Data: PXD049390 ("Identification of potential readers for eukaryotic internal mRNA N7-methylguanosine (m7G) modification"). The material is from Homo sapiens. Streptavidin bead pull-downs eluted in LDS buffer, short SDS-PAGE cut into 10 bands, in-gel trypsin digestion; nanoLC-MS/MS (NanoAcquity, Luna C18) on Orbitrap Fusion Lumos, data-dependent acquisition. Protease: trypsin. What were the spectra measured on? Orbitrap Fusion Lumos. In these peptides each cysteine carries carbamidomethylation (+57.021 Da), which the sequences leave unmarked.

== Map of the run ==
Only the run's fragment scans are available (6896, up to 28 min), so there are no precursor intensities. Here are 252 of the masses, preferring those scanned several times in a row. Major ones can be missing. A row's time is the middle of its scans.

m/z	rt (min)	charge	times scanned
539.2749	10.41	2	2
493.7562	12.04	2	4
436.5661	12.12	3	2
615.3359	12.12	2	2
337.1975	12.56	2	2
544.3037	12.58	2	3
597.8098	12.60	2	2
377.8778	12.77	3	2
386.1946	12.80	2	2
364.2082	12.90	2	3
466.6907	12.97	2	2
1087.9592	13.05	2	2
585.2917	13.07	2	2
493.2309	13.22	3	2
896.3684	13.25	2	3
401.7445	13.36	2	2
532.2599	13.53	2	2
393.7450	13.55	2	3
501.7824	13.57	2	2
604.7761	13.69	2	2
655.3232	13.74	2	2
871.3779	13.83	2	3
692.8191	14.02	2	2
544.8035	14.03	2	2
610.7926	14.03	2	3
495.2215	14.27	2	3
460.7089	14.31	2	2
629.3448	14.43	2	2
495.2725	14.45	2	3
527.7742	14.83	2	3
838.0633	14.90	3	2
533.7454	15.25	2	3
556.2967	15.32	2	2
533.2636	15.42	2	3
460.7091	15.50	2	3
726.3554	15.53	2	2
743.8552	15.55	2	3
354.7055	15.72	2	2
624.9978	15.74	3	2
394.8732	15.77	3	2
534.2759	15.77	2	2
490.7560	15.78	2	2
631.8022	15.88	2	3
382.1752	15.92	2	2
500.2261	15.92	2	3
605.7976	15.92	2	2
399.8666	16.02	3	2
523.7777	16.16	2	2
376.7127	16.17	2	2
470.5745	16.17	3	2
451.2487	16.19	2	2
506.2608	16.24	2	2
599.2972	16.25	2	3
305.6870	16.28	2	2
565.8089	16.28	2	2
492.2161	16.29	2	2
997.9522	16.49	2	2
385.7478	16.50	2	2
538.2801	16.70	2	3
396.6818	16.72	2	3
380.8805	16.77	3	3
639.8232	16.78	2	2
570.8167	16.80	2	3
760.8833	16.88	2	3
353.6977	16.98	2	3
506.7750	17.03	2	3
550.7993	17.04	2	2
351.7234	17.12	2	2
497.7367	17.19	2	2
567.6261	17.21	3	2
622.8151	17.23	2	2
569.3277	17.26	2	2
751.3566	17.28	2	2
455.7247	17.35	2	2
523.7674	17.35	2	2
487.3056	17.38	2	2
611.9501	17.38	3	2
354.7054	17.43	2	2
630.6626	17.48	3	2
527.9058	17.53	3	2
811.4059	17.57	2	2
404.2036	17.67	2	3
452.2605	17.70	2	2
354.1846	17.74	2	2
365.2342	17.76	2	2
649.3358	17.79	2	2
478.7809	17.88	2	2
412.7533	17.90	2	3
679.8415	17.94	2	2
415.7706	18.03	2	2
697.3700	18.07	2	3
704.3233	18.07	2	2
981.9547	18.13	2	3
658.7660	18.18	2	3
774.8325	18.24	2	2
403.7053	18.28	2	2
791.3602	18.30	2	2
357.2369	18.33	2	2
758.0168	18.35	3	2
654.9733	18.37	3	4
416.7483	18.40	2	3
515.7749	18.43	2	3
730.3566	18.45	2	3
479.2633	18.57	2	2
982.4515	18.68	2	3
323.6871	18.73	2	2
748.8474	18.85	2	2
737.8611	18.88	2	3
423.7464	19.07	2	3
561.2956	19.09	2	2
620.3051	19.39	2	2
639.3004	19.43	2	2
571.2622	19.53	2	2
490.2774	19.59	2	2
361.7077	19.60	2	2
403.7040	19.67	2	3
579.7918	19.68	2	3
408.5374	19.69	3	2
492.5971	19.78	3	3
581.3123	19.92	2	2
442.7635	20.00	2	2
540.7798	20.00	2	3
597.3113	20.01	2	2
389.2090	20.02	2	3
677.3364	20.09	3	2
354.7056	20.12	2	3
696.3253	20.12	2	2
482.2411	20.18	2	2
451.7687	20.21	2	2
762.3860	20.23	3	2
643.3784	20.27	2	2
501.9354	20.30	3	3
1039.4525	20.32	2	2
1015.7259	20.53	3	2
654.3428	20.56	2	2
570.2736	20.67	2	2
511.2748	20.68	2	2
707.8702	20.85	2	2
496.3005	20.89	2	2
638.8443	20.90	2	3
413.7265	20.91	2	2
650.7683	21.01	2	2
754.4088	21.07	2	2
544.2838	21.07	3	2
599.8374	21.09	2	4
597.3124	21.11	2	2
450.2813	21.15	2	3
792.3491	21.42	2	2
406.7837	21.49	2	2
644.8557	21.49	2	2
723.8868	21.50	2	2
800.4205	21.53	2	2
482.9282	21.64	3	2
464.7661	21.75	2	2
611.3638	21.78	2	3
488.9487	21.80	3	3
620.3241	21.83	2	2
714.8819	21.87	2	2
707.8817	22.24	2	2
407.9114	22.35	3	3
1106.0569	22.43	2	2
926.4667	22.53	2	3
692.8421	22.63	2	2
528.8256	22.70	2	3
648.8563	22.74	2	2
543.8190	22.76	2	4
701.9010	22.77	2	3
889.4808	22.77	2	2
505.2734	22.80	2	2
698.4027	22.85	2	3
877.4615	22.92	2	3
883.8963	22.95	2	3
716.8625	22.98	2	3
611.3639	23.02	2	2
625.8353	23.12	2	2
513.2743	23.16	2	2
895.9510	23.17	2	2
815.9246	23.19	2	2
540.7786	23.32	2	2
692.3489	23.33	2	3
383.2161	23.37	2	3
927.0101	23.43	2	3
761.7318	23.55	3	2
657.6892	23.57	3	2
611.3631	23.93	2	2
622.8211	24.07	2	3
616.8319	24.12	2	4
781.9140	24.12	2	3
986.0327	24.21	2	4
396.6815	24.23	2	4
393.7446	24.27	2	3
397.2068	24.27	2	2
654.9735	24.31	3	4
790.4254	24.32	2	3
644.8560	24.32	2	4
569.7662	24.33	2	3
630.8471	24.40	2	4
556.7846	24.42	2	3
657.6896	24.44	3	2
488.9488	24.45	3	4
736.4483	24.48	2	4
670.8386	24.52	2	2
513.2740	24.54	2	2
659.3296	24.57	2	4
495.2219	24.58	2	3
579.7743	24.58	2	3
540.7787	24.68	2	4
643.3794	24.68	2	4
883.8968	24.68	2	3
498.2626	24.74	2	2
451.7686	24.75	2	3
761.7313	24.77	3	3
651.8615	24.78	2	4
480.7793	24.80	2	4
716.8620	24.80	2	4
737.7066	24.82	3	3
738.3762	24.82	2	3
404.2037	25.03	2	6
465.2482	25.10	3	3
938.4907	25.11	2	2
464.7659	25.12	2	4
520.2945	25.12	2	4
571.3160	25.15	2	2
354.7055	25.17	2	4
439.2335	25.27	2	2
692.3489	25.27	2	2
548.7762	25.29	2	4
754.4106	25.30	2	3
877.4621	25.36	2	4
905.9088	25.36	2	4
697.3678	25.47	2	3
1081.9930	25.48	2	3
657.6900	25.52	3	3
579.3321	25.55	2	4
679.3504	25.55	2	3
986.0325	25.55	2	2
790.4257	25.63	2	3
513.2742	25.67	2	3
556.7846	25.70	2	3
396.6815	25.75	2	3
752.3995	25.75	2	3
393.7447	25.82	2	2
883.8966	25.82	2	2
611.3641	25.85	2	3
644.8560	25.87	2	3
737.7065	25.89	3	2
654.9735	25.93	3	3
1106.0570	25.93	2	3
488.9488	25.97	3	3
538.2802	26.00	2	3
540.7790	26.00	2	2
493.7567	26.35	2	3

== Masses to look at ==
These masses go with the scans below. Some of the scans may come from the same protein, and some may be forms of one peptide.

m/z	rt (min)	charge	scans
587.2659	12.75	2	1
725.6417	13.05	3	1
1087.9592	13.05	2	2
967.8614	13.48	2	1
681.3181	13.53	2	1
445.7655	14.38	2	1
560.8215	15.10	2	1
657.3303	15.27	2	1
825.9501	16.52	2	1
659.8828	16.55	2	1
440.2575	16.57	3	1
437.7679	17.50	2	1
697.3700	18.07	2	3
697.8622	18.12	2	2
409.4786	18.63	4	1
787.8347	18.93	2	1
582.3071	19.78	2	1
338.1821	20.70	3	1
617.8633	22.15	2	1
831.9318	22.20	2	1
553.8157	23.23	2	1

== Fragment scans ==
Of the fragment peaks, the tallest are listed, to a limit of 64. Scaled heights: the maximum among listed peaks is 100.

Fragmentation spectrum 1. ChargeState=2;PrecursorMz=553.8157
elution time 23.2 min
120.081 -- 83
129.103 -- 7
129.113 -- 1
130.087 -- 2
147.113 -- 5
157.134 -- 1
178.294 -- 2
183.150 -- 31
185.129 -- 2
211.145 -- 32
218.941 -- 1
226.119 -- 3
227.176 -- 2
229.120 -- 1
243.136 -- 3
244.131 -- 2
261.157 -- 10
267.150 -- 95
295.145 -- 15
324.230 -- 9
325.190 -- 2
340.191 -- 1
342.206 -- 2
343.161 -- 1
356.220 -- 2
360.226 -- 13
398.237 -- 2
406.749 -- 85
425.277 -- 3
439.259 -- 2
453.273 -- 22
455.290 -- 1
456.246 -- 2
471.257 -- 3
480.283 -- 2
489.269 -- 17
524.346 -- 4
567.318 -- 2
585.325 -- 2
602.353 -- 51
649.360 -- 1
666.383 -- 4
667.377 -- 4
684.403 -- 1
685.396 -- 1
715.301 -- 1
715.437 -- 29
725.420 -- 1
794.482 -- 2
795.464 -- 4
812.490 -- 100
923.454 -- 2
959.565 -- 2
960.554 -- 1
Peaks accounted for:
mz,ion
147.113,y1
261.157,y2
360.226,y3
489.269,y4
602.353,y5
715.437,y6
812.490,y7
406.749,y7(2+)
959.565,y8
480.283,y8(2+)
295.145,b2
129.103,y1-H2O
130.087,y1-NH3
244.131,y2-NH3
471.257,y4-H2O
585.325,y5-NH3
794.482,y7-H2O
795.464,y7-NH3
398.237,y7-NH3(2+)
267.150,a2
183.150,internal PL-CO
211.145,internal PL
227.176,internal LI
229.120,internal EV
243.136,internal IE
324.230,internal PLI
342.206,internal IEV
343.161,internal EVN
356.220,internal LIE
453.273,internal PLIE
455.290,internal LIEV
456.246,internal IEVN
666.383,internal PLIEVN
120.081,F immonium
Proposed peptide: FFPLIEVNK - very high
Source protein: Replication protein A 70 kDa DNA-binding subunit (RPA1, P27694)

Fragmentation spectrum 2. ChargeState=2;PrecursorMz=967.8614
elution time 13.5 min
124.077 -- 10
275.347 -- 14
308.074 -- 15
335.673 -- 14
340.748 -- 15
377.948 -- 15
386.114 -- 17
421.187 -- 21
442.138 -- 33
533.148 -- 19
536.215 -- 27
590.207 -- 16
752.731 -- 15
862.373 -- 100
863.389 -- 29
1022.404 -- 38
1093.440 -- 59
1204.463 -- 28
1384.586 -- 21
Peaks accounted for:
mz,ion
421.187,y3
536.215,y4
862.373,y7
1022.404,y8
1093.440,y9
1204.463,y10-NH3
386.114,b3-H2O
533.148,b4-H2O
308.074,internal CM(ox)
Proposed peptide: ENCM(ox)YQACPTQDCNK - high
Source protein: Replication protein A 70 kDa DNA-binding subunit (RPA1, P27694)

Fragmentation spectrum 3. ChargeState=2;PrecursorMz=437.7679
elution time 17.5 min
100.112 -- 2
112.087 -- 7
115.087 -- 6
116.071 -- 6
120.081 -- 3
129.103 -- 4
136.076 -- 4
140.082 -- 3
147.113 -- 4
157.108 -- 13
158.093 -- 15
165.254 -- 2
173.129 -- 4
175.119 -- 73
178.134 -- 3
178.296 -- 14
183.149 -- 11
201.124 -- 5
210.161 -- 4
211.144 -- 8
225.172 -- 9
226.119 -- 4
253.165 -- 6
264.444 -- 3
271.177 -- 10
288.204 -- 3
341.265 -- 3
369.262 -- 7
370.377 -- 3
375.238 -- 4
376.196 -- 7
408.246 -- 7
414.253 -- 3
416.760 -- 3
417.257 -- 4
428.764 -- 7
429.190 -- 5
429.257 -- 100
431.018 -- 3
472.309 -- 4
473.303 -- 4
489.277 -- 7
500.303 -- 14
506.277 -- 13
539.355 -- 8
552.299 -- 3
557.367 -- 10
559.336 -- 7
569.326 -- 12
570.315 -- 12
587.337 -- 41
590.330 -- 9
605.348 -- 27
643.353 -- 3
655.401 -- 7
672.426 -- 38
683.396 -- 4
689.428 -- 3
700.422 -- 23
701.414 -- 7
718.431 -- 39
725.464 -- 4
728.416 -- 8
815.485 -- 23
Peaks accounted for:
mz,ion
175.119,y1
288.204,y2
375.238,y3
506.277,y4
605.348,y5
718.431,y6
369.262,b3
500.303,b4
587.337,b5
700.422,b6
157.108,y1-H2O
158.093,y1-NH3
271.177,y2-NH3
701.414,y6-NH3
253.165,b2-NH3
569.326,b5-H2O
570.315,b5-NH3
683.396,b6-NH3
341.265,a3
472.309,a4
672.426,a6
428.764,precursor-H2O(2+)
429.257,precursor-NH3(2+)
173.129,internal SI-CO
201.124,internal SI
112.087,R-NH3 immonium
Proposed peptide: RLVMSIR - very high
Source protein: Replication protein A 70 kDa DNA-binding subunit (RPA1, P27694) (or a close relative)

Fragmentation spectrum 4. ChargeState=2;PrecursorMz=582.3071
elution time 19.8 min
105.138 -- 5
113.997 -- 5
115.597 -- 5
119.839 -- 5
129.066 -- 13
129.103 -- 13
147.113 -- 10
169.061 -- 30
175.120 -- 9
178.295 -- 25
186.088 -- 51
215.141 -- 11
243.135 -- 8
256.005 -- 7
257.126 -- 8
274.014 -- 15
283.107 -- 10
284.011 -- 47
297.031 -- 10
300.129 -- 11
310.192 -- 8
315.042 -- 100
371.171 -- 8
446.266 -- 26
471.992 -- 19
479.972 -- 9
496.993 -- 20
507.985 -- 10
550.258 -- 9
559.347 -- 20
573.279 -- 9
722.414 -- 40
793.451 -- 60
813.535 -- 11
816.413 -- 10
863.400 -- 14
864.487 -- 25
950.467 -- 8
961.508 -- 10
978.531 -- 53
Peaks accounted for:
mz,ion
147.113,y1
446.266,y4
559.347,y5
722.414,y6
793.451,y7
864.487,y8
978.531,y9
186.088,b2
300.129,b3
371.171,b4
129.103,y1-H2O
961.508,y9-NH3
169.061,b2-NH3
283.107,b3-NH3
215.141,internal EL-CO
243.135,internal EL
257.126,internal NAA
Proposed peptide: GQNAAYLGELK - very high
Source protein: Replication protein A 70 kDa DNA-binding subunit (RPA1, P27694)

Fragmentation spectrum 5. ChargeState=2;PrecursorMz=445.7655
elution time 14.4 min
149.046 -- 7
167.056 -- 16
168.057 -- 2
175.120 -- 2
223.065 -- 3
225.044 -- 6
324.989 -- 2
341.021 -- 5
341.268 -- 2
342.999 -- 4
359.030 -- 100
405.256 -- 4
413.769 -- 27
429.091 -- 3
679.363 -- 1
Peaks accounted for:
mz,ion
175.120,y1
341.268,a3
413.769,precursor-CH4SO(2+)
Proposed peptide: RLVM(ox)SIR - low
Source protein: Replication protein A 70 kDa DNA-binding subunit (RPA1, P27694) (or a close relative), if the peptide is right

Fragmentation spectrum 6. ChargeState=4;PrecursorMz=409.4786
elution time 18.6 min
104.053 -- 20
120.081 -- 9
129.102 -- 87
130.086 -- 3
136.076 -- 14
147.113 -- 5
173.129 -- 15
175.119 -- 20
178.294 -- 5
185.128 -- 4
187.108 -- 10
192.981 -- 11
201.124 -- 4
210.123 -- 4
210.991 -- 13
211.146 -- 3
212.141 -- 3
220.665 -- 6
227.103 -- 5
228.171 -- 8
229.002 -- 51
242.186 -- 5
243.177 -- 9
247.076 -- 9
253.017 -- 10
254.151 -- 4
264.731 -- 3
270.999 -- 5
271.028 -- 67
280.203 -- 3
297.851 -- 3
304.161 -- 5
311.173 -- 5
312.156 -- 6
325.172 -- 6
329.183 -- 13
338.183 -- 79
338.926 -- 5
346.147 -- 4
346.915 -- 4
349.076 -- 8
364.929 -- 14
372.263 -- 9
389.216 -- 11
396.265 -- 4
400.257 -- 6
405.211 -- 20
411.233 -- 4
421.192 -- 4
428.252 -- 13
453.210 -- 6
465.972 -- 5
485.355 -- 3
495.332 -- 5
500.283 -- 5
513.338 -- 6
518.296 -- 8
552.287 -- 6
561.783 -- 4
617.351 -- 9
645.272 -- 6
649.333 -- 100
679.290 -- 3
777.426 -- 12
Peaks accounted for:
mz,ion
175.119,y1
338.183,y2
453.210,y3
552.287,y4
649.333,y5
325.172,y5(2+)
777.426,y6
389.216,y6(2+)
561.783,y9(2+)
242.186,b2
513.338,b5
396.265,b4-H2O
495.332,b5-H2O
312.156,internal PVD
400.257,internal KATV
104.053,M immonium
136.076,Y immonium
Proposed peptide: IKATVMDVKPVDYR - very high
Source protein: Replication protein A 70 kDa DNA-binding subunit (RPA1, P27694)

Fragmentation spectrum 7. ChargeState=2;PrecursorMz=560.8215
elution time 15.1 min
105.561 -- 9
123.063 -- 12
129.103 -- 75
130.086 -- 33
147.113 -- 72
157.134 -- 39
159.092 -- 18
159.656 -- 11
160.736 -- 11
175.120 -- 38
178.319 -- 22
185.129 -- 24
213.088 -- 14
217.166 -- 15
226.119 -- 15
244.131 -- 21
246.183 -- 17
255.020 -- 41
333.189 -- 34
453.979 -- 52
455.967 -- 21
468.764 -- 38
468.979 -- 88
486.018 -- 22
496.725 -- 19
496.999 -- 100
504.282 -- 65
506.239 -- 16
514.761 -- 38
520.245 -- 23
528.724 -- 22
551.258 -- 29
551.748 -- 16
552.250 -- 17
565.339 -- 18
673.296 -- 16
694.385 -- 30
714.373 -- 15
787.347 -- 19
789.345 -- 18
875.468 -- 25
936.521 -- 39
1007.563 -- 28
Peaks accounted for:
mz,ion
147.113,y1
246.183,y2
565.339,y5
694.385,y6
936.521,y8
468.764,y8(2+)
1007.563,y9
504.282,y9(2+)
185.129,b2
875.468,b8
129.103,y1-H2O
130.086,y1-NH3
157.134,a2
Proposed peptide: IANKQ(deam)FTAVK - high; IAN(deam)KQFTAVK - very low
The doubt is over which residue is modified.
Source protein: Replication protein A 70 kDa DNA-binding subunit (RPA1, P27694)

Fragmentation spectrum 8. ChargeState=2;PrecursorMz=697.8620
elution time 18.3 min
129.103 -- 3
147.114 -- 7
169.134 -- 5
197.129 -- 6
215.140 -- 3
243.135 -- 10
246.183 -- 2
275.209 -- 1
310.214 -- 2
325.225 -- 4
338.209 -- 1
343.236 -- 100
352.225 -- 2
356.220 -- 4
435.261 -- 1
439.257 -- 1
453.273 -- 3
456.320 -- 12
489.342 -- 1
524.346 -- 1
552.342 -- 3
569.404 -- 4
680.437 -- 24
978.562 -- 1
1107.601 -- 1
Peaks accounted for:
mz,ion
147.114,y1
275.209,y2
489.342,y4
978.562,y8
1107.601,y9
129.103,y1-H2O
Proposed peptide: TN(deam)AENEFVTIKK - high
Source protein: Keratin, type II cytoskeletal 1 (KRT1, P04264) (or a close relative), a common contaminant

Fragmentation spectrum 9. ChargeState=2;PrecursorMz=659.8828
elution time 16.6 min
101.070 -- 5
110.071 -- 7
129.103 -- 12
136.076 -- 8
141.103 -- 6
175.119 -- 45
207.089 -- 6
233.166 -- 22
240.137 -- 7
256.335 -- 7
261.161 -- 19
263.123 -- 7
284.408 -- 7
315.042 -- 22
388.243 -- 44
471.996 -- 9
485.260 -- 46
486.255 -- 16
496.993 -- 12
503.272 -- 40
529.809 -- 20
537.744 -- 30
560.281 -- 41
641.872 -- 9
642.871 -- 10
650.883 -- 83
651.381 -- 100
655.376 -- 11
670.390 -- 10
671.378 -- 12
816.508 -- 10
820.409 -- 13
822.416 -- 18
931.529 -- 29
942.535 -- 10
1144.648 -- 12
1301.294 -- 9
Peaks accounted for:
mz,ion
175.119,y1
388.243,y3
503.272,y4
529.809,y9(2+)
261.161,b2
816.508,b7
931.529,b8
1144.648,b10
485.260,y4-H2O
670.390,b6-H2O
671.378,b6-NH3
233.166,a2
650.883,precursor-H2O(2+)
651.381,precursor-H2O(2+) 13C
Proposed peptide: FIVNTLKDGRR - high
Source protein: Replication protein A 70 kDa DNA-binding subunit (RPA1, P27694)

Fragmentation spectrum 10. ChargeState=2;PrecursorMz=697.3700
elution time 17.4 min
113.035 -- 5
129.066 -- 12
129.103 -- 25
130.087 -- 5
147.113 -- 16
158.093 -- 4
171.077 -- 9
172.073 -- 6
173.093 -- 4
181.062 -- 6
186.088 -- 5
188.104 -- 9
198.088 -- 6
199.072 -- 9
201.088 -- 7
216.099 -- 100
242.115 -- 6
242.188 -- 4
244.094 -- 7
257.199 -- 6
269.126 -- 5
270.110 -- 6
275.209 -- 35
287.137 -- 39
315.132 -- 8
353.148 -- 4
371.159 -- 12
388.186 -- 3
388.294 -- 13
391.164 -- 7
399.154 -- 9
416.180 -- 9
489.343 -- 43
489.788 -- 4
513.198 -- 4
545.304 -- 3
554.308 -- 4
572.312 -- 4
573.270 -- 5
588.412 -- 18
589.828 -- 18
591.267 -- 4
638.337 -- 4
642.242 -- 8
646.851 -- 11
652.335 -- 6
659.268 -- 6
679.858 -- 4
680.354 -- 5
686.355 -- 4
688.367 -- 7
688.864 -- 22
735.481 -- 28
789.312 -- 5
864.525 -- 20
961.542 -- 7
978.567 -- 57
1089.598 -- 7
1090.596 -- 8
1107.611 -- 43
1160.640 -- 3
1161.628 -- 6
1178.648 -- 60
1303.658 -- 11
Compared with scan 8, this peptide measures about 0.98 Da lighter. Shared peaks include scan 8's y1, y2, y4, y8 and y9.
Peaks accounted for:
mz,ion
147.113,y1
275.209,y2
388.294,y3
489.343,y4
588.412,y5
735.481,y6
864.525,y7
978.567,y8
489.788,y8(2+)
1107.611,y9
554.308,y9(2+)
1178.648,y10
589.828,y10(2+)
646.851,y11(2+)
216.099,b2
287.137,b3
416.180,b4
659.268,b6
129.103,y1-H2O
130.087,y1-NH3
257.199,y2-H2O
961.542,y8-NH3
1089.598,y9-H2O
545.304,y9-H2O(2+)
1160.640,y10-H2O
1161.628,y10-NH3
638.337,y11-NH3(2+)
198.088,b2-H2O
199.072,b2-NH3
269.126,b3-H2O
270.110,b3-NH3
399.154,b4-NH3
513.198,b5-NH3
642.242,b6-NH3
789.312,b7-NH3
188.104,a2
388.186,a4
688.367,precursor-H2O(2+)
688.864,precursor-NH3(2+)
158.093,internal NA-CO
173.093,internal AE-CO
186.088,internal NA
201.088,internal AE
242.188,internal IK
244.094,internal EN
315.132,internal NAE
391.164,internal NEF
1090.596,y9-H2O 13C
Proposed peptide: TNAENEFVTIKK - very high
Source protein: Keratin, type II cytoskeletal 1 (KRT1, P04264) (or a close relative), a common contaminant

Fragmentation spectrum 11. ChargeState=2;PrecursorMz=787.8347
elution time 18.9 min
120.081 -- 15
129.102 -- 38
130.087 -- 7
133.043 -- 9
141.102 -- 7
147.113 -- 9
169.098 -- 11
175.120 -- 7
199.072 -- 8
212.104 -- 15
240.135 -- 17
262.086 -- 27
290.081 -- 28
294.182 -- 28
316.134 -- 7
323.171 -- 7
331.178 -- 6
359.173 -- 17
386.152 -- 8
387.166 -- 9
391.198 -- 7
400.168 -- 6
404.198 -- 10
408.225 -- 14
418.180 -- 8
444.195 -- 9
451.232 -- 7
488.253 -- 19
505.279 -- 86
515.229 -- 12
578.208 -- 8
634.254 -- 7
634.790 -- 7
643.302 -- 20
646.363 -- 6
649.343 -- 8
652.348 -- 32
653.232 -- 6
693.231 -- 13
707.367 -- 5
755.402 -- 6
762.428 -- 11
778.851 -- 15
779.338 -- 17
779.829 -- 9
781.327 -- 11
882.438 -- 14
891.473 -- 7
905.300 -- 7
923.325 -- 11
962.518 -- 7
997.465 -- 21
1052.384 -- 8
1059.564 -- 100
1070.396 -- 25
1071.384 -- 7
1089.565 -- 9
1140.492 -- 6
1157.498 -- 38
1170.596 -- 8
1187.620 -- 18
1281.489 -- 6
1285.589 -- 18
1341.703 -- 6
Peaks accounted for:
mz,ion
147.113,y1
294.182,y2
408.225,y3
505.279,y4
652.348,y5
391.198,y6(2+)
882.438,y7
997.465,y8
1157.498,y9
1285.589,y10
643.302,y10(2+)
290.081,b2
418.180,b3
578.208,b4
693.231,b5
923.325,b7
1070.396,b8
1281.489,b10
129.102,y1-H2O
130.087,y1-NH3
488.253,y4-NH3
634.790,y10-NH3(2+)
400.168,b3-H2O
1052.384,b8-H2O
133.043,a1
262.086,a2
212.104,internal PN
359.173,internal FPN
120.081,F immonium
Proposed peptide: CEKCDTEFPNFK - very high
Source protein: Replication protein A 70 kDa DNA-binding subunit (RPA1, P27694)
Likely also present: APAM(ox)QPAEIQFAQR (2+), giving b2 169.098, y1 175.120, b3 240.135, b5 515.229, y5 649.343, y6 762.428, y7 891.473, y9 1059.564, y10 1187.620

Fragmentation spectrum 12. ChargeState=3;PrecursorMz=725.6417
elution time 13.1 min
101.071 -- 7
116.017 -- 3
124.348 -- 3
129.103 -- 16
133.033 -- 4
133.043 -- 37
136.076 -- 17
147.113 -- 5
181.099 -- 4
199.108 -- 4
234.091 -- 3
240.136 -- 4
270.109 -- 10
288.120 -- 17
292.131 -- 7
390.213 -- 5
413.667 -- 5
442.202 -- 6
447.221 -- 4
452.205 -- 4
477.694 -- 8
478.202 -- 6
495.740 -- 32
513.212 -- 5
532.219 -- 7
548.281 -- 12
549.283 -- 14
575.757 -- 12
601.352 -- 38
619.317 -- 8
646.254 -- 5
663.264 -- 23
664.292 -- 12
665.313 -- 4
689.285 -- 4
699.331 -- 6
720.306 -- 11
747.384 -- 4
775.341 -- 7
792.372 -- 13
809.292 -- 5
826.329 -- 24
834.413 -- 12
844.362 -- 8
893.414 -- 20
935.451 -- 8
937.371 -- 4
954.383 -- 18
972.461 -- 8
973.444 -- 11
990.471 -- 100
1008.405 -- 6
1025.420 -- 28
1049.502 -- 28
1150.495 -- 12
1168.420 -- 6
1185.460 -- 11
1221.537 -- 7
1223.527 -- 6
Peaks accounted for:
mz,ion
147.113,y1
549.283,y4
792.372,y6
893.414,y7
990.471,y8
495.740,y8(2+)
1150.495,y9
575.757,y9(2+)
1221.537,y10
532.219,b4
663.264,b5
826.329,b6
413.667,b6(2+)
954.383,b7
477.694,b7(2+)
1025.420,b8
513.212,b8(2+)
1185.460,b9
129.103,y1-H2O
775.341,y6-NH3
972.461,y8-H2O
973.444,y8-NH3
240.136,b2-H2O
809.292,b6-NH3
937.371,b7-NH3
1008.405,b8-NH3
1168.420,b9-NH3
181.099,internal PT-H2O
199.108,internal PT
292.131,internal YQ
101.071,Q immonium
133.043,C(cam) immonium
136.076,Y immonium
Proposed peptide: KENCMYQACPTQDCNKK - very high
Source protein: Replication protein A 70 kDa DNA-binding subunit (RPA1, P27694)
Likely also present: ATDLGGTSQAGTSQR (2+), giving b3 288.120, y3 390.213, y5 548.281, y6 619.317, y8 834.413, y9 935.451, y11 1049.502

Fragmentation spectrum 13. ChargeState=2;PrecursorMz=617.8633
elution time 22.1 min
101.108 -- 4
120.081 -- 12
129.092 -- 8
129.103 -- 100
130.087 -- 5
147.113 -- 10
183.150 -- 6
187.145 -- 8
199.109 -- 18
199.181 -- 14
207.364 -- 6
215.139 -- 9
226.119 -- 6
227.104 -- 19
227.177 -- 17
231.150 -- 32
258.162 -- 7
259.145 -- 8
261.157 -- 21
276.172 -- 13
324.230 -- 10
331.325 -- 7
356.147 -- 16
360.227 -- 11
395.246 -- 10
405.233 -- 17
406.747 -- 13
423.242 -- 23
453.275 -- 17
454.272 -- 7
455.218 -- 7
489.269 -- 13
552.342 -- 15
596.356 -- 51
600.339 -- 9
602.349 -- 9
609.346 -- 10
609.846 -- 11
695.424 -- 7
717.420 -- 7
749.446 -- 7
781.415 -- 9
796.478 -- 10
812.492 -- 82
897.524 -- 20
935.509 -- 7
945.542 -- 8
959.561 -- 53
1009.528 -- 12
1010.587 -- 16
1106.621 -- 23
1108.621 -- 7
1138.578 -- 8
Against scan 1, this peptide measures about 128.10 Da heavier. The peaks in common include that scan's y1, y2, y3, y4, y5, y7, y7(2+) and y8. Shifted by that mass: scan 1's b2 to 423.242 (b3 here).
Peaks accounted for:
mz,ion
147.113,y1
261.157,y2
360.227,y3
489.269,y4
602.349,y5
812.492,y7
406.747,y7(2+)
959.561,y8
1106.621,y9
276.172,b2
423.242,b3
129.103,y1-H2O
130.087,y1-NH3
258.162,b2-H2O
259.145,b2-NH3
405.233,b3-H2O
101.108,a1
395.246,a3
199.181,internal LI-CO
227.177,internal LI
324.230,internal PLI
453.275,internal PLIE
552.342,internal PLIEV
120.081,F immonium
Proposed peptide: KFFPLIEVNK - very high
Source protein: Replication protein A 70 kDa DNA-binding subunit (RPA1, P27694)

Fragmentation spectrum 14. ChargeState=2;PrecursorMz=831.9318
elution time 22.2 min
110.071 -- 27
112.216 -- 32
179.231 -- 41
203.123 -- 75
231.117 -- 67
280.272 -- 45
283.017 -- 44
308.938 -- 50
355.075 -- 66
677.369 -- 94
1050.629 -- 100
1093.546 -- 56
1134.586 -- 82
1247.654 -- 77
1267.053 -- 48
Peaks accounted for:
mz,ion
677.369,y6
1134.586,y11
1247.654,y12
231.117,b2
203.123,a2
Proposed peptide: MVGQLSEGAIAAIM(ox)QK - high
Source protein: Replication protein A 70 kDa DNA-binding subunit (RPA1, P27694)

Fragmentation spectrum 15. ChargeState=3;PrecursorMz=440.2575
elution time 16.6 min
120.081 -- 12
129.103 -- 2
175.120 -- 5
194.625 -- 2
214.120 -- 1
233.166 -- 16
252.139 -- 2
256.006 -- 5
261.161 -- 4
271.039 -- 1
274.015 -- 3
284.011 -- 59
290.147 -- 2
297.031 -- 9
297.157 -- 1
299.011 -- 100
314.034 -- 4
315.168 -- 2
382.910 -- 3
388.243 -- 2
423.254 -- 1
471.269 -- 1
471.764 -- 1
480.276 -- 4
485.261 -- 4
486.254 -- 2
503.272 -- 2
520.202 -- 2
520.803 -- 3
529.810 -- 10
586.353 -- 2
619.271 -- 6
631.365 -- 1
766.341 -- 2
The same neutral mass as scan 9, in a different charge state and at about the same time. Shared peaks include scan 9's b2, y1, y3, y4 and y9(2+).
Peaks accounted for:
mz,ion
175.120,y1
388.243,y3
194.625,y3(2+)
503.272,y4
252.139,y4(2+)
631.365,y5
423.254,y7(2+)
480.276,y8(2+)
529.810,y9(2+)
586.353,y10(2+)
261.161,b2
485.261,y4-H2O
471.269,y8-H2O(2+)
471.764,y8-NH3(2+)
520.803,y9-H2O(2+)
233.166,a2
297.157,internal VNT-H2O
315.168,internal VNT
120.081,F immonium
Proposed peptide: FIVNTLKDGRR - very high
Source protein: Replication protein A 70 kDa DNA-binding subunit (RPA1, P27694)

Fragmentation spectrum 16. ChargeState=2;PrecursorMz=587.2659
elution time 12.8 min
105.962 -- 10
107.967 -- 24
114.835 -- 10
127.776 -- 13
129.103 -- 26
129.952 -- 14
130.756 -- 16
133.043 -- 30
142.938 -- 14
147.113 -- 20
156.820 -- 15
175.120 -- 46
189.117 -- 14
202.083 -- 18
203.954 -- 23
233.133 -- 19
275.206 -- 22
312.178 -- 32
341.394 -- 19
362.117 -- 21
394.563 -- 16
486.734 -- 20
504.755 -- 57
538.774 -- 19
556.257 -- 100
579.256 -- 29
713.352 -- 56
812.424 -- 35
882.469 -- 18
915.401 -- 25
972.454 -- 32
Peaks accounted for:
mz,ion
175.120,y1
312.178,y2
713.352,y5
812.424,y6
972.454,y7
486.734,y7(2+)
202.083,b2
362.117,b3
133.043,C(cam) immonium
Proposed peptide: SNCVCQIHR - very high
Source protein: Replication protein A 70 kDa DNA-binding subunit (RPA1, P27694)

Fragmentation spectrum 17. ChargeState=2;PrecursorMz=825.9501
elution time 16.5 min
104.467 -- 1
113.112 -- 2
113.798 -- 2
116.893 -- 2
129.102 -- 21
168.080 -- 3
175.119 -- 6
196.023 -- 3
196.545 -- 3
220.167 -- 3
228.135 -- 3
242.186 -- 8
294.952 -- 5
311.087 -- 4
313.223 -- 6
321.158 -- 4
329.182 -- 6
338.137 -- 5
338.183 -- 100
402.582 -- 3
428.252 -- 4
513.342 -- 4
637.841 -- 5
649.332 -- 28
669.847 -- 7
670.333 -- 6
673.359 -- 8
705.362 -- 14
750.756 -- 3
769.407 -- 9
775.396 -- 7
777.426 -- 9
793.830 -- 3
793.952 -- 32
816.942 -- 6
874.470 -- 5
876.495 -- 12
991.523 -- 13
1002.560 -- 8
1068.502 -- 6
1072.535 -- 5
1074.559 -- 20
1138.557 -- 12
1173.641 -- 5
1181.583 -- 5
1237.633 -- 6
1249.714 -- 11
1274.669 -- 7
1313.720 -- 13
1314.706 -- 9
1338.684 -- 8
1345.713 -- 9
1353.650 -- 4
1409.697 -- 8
Relative to scan 6, the neutral mass is about 16.00 Da heavier. Shared peaks include that scan's b2, b5, y1, y2, y5 and y6.
Peaks accounted for:
mz,ion
175.119,y1
338.183,y2
649.332,y5
777.426,y6
876.495,y7
991.523,y8
1138.557,y9
1237.633,y10
1338.684,y11
669.847,y11(2+)
1409.697,y12
705.362,y12(2+)
769.407,y13(2+)
242.186,b2
313.223,b3
513.342,b5
775.396,b7
874.470,b8
1002.560,b9
1313.720,b12
321.158,y2-NH3
1074.559,y9-CH4SO
1274.669,y11-CH4SO
637.841,y11-CH4SO(2+)
1345.713,y12-CH4SO
673.359,y12-CH4SO(2+)
1249.714,b12-CH4SO
793.952,precursor-CH4SO(2+)
816.942,precursor-H2O(2+)
Proposed peptide: IKATVM(ox)DVKPVDYR - very high
Source protein: Replication protein A 70 kDa DNA-binding subunit (RPA1, P27694)

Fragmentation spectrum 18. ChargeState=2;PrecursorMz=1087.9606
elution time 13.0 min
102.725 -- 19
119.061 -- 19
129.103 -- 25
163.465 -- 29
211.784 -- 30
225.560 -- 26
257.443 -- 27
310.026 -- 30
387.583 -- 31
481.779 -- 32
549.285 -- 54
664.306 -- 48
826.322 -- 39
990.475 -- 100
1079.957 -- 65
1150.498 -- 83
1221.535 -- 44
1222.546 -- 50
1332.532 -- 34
Same neutral mass as scan 12, in a different charge state and at about the same time. Recurring here: that scan's b6, y4, y8, y9 and y10.
Peaks accounted for:
mz,ion
549.285,y4
664.306,y5
990.475,y8
1150.498,y9
1221.535,y10
826.322,b6
129.103,y1-H2O
1222.546,y10 13C
Proposed peptide: KENCMYQACPTQDCNKK - high
Source protein: Replication protein A 70 kDa DNA-binding subunit (RPA1, P27694)

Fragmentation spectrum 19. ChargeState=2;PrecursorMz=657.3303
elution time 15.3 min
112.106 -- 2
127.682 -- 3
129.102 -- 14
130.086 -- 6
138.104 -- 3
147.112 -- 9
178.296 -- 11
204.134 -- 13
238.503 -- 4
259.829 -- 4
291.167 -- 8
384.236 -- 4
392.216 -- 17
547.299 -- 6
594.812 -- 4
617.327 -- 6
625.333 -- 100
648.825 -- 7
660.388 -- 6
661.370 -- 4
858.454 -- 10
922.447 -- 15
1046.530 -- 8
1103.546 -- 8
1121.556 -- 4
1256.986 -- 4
Peaks accounted for:
mz,ion
147.112,y1
204.134,y2
291.167,y3
392.216,y4
384.236,b3
547.299,b4
660.388,b5
922.447,b7
129.102,y1-H2O
130.086,y1-NH3
858.454,b7-CH4SO
1046.530,b9-CH4SO
1103.546,b10-CH4SO
625.333,precursor-CH4SO(2+)
Proposed peptide: RNIYLM(ox)DTSGK - very high
Source protein: Replication protein A 70 kDa DNA-binding subunit (RPA1, P27694)

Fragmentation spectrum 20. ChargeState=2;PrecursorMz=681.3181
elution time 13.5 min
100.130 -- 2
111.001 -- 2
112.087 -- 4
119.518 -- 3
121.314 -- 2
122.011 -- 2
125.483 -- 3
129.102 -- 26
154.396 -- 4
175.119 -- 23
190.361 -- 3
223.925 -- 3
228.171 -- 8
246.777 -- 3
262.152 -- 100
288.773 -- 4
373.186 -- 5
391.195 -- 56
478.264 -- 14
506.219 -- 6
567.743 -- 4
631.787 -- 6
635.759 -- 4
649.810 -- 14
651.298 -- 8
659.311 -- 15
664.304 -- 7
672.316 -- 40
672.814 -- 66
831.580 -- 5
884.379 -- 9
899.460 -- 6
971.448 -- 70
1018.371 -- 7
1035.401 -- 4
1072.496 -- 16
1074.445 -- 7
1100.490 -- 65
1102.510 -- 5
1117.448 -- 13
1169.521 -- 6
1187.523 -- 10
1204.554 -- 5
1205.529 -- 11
Peaks accounted for:
mz,ion
175.119,y1
262.152,y2
391.195,y3
506.219,y4
884.379,y7
1035.401,y8
567.743,y9(2+)
631.787,y10(2+)
228.171,b2
478.264,b4
971.448,b8
1100.490,b9
1187.523,b10
373.186,y3-H2O
1018.371,y8-NH3
1117.448,y9-NH3
1169.521,b10-H2O
1072.496,a9
672.316,precursor-H2O(2+)
672.814,precursor-NH3(2+)
112.087,R-NH3 immonium
Proposed peptide: VKVETYNDESR, carrying a sodium ion in place of a proton (+21.982 Da) at an undetermined site - high
Source protein: Replication protein A 70 kDa DNA-binding subunit (RPA1, P27694)

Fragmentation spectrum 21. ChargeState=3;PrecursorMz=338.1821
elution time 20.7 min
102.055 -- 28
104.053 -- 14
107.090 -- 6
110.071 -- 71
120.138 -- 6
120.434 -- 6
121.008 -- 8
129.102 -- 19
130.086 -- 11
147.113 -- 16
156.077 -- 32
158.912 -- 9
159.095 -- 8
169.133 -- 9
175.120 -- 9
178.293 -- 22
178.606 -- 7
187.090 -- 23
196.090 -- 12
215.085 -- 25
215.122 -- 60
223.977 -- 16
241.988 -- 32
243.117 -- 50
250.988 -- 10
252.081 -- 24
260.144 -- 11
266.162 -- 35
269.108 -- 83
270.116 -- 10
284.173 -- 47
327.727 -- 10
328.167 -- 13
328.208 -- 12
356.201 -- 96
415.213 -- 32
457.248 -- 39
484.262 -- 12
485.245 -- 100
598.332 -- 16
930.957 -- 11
Peaks accounted for: nothing assigned
Proposed peptide: not identified

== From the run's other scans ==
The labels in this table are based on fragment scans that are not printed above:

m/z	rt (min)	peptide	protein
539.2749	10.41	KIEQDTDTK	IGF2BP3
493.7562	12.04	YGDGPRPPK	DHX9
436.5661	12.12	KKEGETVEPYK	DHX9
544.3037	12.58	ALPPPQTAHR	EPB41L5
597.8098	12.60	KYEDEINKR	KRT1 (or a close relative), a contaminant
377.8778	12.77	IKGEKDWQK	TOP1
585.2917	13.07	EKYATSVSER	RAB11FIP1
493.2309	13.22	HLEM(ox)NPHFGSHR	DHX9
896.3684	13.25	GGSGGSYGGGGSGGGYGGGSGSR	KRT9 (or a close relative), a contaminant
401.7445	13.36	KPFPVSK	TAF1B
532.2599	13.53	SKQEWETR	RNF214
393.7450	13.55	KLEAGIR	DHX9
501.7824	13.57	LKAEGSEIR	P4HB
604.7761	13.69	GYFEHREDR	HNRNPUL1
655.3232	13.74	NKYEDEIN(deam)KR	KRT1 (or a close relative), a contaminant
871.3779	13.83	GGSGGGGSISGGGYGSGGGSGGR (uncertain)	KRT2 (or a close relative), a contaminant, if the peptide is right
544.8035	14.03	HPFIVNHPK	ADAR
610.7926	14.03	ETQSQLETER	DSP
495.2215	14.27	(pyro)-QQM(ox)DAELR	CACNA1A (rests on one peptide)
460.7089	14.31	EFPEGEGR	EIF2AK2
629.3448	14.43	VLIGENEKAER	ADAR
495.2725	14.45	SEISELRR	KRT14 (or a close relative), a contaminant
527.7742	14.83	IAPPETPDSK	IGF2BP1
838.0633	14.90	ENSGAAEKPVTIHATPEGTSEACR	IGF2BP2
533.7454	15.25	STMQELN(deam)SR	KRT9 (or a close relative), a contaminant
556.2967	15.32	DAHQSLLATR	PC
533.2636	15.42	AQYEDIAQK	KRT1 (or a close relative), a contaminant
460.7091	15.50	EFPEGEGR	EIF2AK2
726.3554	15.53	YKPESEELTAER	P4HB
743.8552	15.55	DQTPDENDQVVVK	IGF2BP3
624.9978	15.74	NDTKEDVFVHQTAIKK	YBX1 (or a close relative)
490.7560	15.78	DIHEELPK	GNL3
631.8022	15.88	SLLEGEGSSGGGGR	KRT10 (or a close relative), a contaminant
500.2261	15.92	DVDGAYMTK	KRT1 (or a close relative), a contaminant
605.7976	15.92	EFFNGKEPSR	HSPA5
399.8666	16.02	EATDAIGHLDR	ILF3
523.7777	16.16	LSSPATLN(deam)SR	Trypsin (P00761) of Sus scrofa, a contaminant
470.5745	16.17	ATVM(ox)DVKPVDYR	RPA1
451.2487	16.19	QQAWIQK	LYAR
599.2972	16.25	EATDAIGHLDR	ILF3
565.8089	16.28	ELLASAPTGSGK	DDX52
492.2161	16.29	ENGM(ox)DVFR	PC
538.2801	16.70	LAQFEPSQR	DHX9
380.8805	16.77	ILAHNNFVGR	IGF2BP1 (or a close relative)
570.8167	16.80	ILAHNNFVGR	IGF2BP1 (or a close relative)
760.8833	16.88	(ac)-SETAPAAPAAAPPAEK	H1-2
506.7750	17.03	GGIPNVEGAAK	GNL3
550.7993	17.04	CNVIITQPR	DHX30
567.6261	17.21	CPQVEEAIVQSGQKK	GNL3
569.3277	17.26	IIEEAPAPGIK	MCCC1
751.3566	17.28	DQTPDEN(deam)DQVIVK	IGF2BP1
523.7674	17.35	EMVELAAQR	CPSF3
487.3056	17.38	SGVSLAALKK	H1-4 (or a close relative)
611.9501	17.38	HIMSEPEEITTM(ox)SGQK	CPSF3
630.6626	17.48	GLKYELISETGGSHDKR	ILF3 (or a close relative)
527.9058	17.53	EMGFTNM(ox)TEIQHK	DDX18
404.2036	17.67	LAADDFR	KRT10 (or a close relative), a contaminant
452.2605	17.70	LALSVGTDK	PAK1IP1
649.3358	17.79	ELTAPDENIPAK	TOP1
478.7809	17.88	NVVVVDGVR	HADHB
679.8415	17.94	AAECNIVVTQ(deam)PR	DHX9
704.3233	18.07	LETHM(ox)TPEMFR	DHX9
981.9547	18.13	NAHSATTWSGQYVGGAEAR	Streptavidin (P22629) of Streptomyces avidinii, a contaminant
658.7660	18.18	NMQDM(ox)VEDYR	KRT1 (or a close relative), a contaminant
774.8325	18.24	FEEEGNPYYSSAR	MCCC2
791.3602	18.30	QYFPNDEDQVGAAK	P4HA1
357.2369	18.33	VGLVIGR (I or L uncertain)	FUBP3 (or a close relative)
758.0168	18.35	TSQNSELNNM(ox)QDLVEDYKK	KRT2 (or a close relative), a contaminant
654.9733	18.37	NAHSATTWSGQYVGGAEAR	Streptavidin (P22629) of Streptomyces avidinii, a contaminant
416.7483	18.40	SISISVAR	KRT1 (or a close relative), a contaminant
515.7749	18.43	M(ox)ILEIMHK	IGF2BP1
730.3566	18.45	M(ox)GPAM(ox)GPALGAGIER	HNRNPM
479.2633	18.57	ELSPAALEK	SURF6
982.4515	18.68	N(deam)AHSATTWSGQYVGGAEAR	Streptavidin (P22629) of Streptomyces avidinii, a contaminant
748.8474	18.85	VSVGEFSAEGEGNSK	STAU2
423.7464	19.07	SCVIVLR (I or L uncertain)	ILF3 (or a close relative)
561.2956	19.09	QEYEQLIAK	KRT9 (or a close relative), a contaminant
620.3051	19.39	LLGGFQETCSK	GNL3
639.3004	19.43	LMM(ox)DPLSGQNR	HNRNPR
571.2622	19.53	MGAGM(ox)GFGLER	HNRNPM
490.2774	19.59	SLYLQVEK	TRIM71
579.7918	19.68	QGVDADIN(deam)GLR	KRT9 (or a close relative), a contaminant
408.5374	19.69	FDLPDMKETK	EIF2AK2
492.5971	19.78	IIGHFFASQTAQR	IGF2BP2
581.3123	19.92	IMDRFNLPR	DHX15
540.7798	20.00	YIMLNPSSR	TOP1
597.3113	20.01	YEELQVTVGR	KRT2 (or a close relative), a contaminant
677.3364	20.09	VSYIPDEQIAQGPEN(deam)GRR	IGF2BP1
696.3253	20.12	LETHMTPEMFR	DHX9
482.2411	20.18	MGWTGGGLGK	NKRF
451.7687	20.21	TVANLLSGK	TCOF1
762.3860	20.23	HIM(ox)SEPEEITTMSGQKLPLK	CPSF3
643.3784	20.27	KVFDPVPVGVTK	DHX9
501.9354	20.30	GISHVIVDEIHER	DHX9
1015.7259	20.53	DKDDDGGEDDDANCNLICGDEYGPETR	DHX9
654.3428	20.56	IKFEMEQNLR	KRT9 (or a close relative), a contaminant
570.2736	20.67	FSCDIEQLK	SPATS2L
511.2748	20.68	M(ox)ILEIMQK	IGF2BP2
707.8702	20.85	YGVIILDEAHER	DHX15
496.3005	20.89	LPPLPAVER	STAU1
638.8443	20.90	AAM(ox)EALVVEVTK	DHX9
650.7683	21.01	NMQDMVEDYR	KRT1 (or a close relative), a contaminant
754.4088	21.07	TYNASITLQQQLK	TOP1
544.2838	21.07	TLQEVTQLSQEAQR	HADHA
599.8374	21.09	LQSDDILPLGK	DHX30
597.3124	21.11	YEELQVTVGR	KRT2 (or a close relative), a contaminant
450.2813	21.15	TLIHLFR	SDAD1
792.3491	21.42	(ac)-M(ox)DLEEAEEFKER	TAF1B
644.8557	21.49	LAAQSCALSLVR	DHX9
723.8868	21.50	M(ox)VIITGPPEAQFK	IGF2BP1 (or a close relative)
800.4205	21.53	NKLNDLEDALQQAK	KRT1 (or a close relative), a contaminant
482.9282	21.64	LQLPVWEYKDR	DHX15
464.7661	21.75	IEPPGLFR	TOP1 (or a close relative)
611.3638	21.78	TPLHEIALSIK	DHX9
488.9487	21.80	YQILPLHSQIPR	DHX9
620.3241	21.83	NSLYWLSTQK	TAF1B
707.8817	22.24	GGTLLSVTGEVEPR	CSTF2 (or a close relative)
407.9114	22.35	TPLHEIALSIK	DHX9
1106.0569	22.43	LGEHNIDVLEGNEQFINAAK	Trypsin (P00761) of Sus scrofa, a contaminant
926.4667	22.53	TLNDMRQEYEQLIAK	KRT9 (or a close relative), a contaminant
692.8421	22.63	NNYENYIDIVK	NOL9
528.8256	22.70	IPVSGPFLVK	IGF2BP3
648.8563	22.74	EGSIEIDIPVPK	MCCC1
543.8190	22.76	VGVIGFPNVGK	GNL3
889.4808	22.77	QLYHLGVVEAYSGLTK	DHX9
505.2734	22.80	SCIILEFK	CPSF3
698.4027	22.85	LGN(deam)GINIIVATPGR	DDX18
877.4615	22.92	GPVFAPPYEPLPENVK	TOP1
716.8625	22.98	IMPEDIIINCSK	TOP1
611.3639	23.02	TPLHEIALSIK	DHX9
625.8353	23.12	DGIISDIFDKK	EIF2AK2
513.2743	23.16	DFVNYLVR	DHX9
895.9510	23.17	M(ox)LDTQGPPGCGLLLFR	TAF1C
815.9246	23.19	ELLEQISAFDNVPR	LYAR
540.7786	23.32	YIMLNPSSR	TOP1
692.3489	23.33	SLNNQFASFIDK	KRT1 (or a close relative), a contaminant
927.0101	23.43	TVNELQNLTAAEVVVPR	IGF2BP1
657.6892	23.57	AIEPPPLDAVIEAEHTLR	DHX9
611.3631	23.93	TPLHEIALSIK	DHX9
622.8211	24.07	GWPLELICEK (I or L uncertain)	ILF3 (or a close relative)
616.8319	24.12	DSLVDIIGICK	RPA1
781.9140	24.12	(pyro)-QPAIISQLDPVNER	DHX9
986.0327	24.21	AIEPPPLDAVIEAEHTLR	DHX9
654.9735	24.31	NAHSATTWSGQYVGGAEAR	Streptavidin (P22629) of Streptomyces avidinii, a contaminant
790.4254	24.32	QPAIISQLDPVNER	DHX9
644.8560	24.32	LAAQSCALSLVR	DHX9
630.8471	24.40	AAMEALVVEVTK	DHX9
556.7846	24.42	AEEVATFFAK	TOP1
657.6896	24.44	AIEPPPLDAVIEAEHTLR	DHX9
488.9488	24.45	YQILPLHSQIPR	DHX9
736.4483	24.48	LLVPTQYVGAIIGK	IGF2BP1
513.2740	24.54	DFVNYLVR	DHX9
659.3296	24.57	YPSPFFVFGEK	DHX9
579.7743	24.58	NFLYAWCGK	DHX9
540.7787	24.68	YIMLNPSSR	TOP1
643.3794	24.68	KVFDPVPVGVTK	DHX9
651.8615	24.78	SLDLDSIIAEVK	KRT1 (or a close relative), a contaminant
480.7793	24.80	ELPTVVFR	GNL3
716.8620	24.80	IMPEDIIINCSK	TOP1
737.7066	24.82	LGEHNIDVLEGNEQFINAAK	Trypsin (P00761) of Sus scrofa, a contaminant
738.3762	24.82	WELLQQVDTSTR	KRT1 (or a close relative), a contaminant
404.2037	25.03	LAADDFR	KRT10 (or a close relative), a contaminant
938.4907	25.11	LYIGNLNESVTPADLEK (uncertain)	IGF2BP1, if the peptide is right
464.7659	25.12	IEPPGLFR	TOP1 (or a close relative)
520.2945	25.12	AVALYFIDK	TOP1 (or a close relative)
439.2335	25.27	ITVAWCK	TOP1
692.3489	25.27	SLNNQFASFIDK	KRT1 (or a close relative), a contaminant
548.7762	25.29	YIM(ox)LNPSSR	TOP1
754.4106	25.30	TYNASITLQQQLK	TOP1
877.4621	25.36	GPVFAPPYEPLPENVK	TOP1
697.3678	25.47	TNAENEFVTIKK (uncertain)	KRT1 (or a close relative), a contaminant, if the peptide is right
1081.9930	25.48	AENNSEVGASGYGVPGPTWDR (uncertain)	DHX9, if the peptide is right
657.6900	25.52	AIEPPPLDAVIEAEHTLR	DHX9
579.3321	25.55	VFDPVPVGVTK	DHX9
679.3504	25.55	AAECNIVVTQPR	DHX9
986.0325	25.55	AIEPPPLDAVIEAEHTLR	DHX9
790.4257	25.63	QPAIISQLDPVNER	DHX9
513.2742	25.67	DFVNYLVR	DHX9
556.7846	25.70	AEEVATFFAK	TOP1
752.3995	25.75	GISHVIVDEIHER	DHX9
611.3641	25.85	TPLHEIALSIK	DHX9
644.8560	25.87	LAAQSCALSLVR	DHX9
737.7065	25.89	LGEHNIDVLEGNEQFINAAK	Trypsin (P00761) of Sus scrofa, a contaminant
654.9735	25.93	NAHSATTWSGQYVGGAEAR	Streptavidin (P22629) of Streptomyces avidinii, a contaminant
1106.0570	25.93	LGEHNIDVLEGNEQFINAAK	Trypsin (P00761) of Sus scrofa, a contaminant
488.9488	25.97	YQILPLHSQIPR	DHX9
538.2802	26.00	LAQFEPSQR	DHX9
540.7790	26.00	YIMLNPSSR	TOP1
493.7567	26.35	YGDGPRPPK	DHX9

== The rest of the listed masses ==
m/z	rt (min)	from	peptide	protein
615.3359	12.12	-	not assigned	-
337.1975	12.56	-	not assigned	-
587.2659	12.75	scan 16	SNCVCQIHR	RPA1
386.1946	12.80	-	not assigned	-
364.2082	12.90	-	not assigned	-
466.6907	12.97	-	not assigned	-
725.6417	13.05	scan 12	KENCMYQACPTQDCNKK	RPA1
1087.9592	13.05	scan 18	KENCMYQACPTQDCNKK	RPA1
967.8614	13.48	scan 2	ENCM(ox)YQACPTQDCNK	RPA1
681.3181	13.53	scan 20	VKVETYNDESR with a sodium ion in place of a proton (+21.982 Da); the site is not settled	RPA1
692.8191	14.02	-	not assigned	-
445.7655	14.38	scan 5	RLVM(ox)SIR (uncertain)	RPA1 (or a close relative), if the peptide is right
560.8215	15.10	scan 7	IANKQ(deam)FTAVK (site uncertain)	RPA1
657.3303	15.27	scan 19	RNIYLM(ox)DTSGK	RPA1
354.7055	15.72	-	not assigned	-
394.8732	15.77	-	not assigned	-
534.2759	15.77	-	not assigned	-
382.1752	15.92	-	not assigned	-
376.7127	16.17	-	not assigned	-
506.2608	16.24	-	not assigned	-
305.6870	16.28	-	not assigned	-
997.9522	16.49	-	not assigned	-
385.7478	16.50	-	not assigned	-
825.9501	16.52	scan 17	IKATVM(ox)DVKPVDYR	RPA1
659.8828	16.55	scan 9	FIVNTLKDGRR	RPA1
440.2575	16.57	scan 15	FIVNTLKDGRR	RPA1
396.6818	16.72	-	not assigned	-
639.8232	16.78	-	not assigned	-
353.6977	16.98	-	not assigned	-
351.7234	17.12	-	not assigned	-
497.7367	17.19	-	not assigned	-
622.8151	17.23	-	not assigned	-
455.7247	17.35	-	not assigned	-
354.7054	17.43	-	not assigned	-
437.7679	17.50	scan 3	RLVMSIR	RPA1 (or a close relative)
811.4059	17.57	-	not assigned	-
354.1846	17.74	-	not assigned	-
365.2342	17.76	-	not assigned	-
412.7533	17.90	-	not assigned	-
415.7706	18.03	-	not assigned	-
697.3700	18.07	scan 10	TNAENEFVTIKK	KRT1 (or a close relative), a contaminant
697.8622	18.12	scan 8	TN(deam)AENEFVTIKK	KRT1 (or a close relative), a contaminant
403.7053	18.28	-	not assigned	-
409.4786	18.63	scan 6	IKATVMDVKPVDYR	RPA1
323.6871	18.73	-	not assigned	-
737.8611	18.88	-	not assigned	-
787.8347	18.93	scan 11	CEKCDTEFPNFK	RPA1
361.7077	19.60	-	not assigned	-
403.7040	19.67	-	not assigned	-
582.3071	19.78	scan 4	GQNAAYLGELK	RPA1
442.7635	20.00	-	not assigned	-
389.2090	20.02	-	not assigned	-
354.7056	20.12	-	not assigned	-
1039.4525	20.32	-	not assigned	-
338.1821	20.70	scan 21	not assigned	-
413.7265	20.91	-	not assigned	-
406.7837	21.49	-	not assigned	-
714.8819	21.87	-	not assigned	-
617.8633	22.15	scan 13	KFFPLIEVNK	RPA1
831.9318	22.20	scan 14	MVGQLSEGAIAAIM(ox)QK	RPA1
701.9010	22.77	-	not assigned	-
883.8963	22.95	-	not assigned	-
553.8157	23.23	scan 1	FFPLIEVNK	RPA1
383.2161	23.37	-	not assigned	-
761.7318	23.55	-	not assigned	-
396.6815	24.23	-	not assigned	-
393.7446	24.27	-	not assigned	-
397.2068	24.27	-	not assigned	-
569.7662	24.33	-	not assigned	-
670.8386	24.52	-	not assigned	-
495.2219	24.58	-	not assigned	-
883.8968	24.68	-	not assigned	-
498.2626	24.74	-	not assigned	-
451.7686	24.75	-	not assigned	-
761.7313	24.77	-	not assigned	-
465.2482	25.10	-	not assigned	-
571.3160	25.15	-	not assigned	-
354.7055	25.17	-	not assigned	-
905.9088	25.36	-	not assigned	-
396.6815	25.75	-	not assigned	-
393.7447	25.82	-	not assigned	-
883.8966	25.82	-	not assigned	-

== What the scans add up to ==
- Scans 1, 2, 3, 4, 6, 7, 9, 11, 12, 13, 14, 15, 16, 17, 18, 19 and 20: 14 peptides of Replication protein A 70 kDa DNA-binding subunit (RPA1, P27694). These scans cover residues 1-16, 73-92, 244-253, 264-273, 344-354, 473-489, 500-511, 541-551, 576-600 and 605-611 of its 616 residues. 1 of the peptides could also come from a close relative. Scan 5 may belong here too.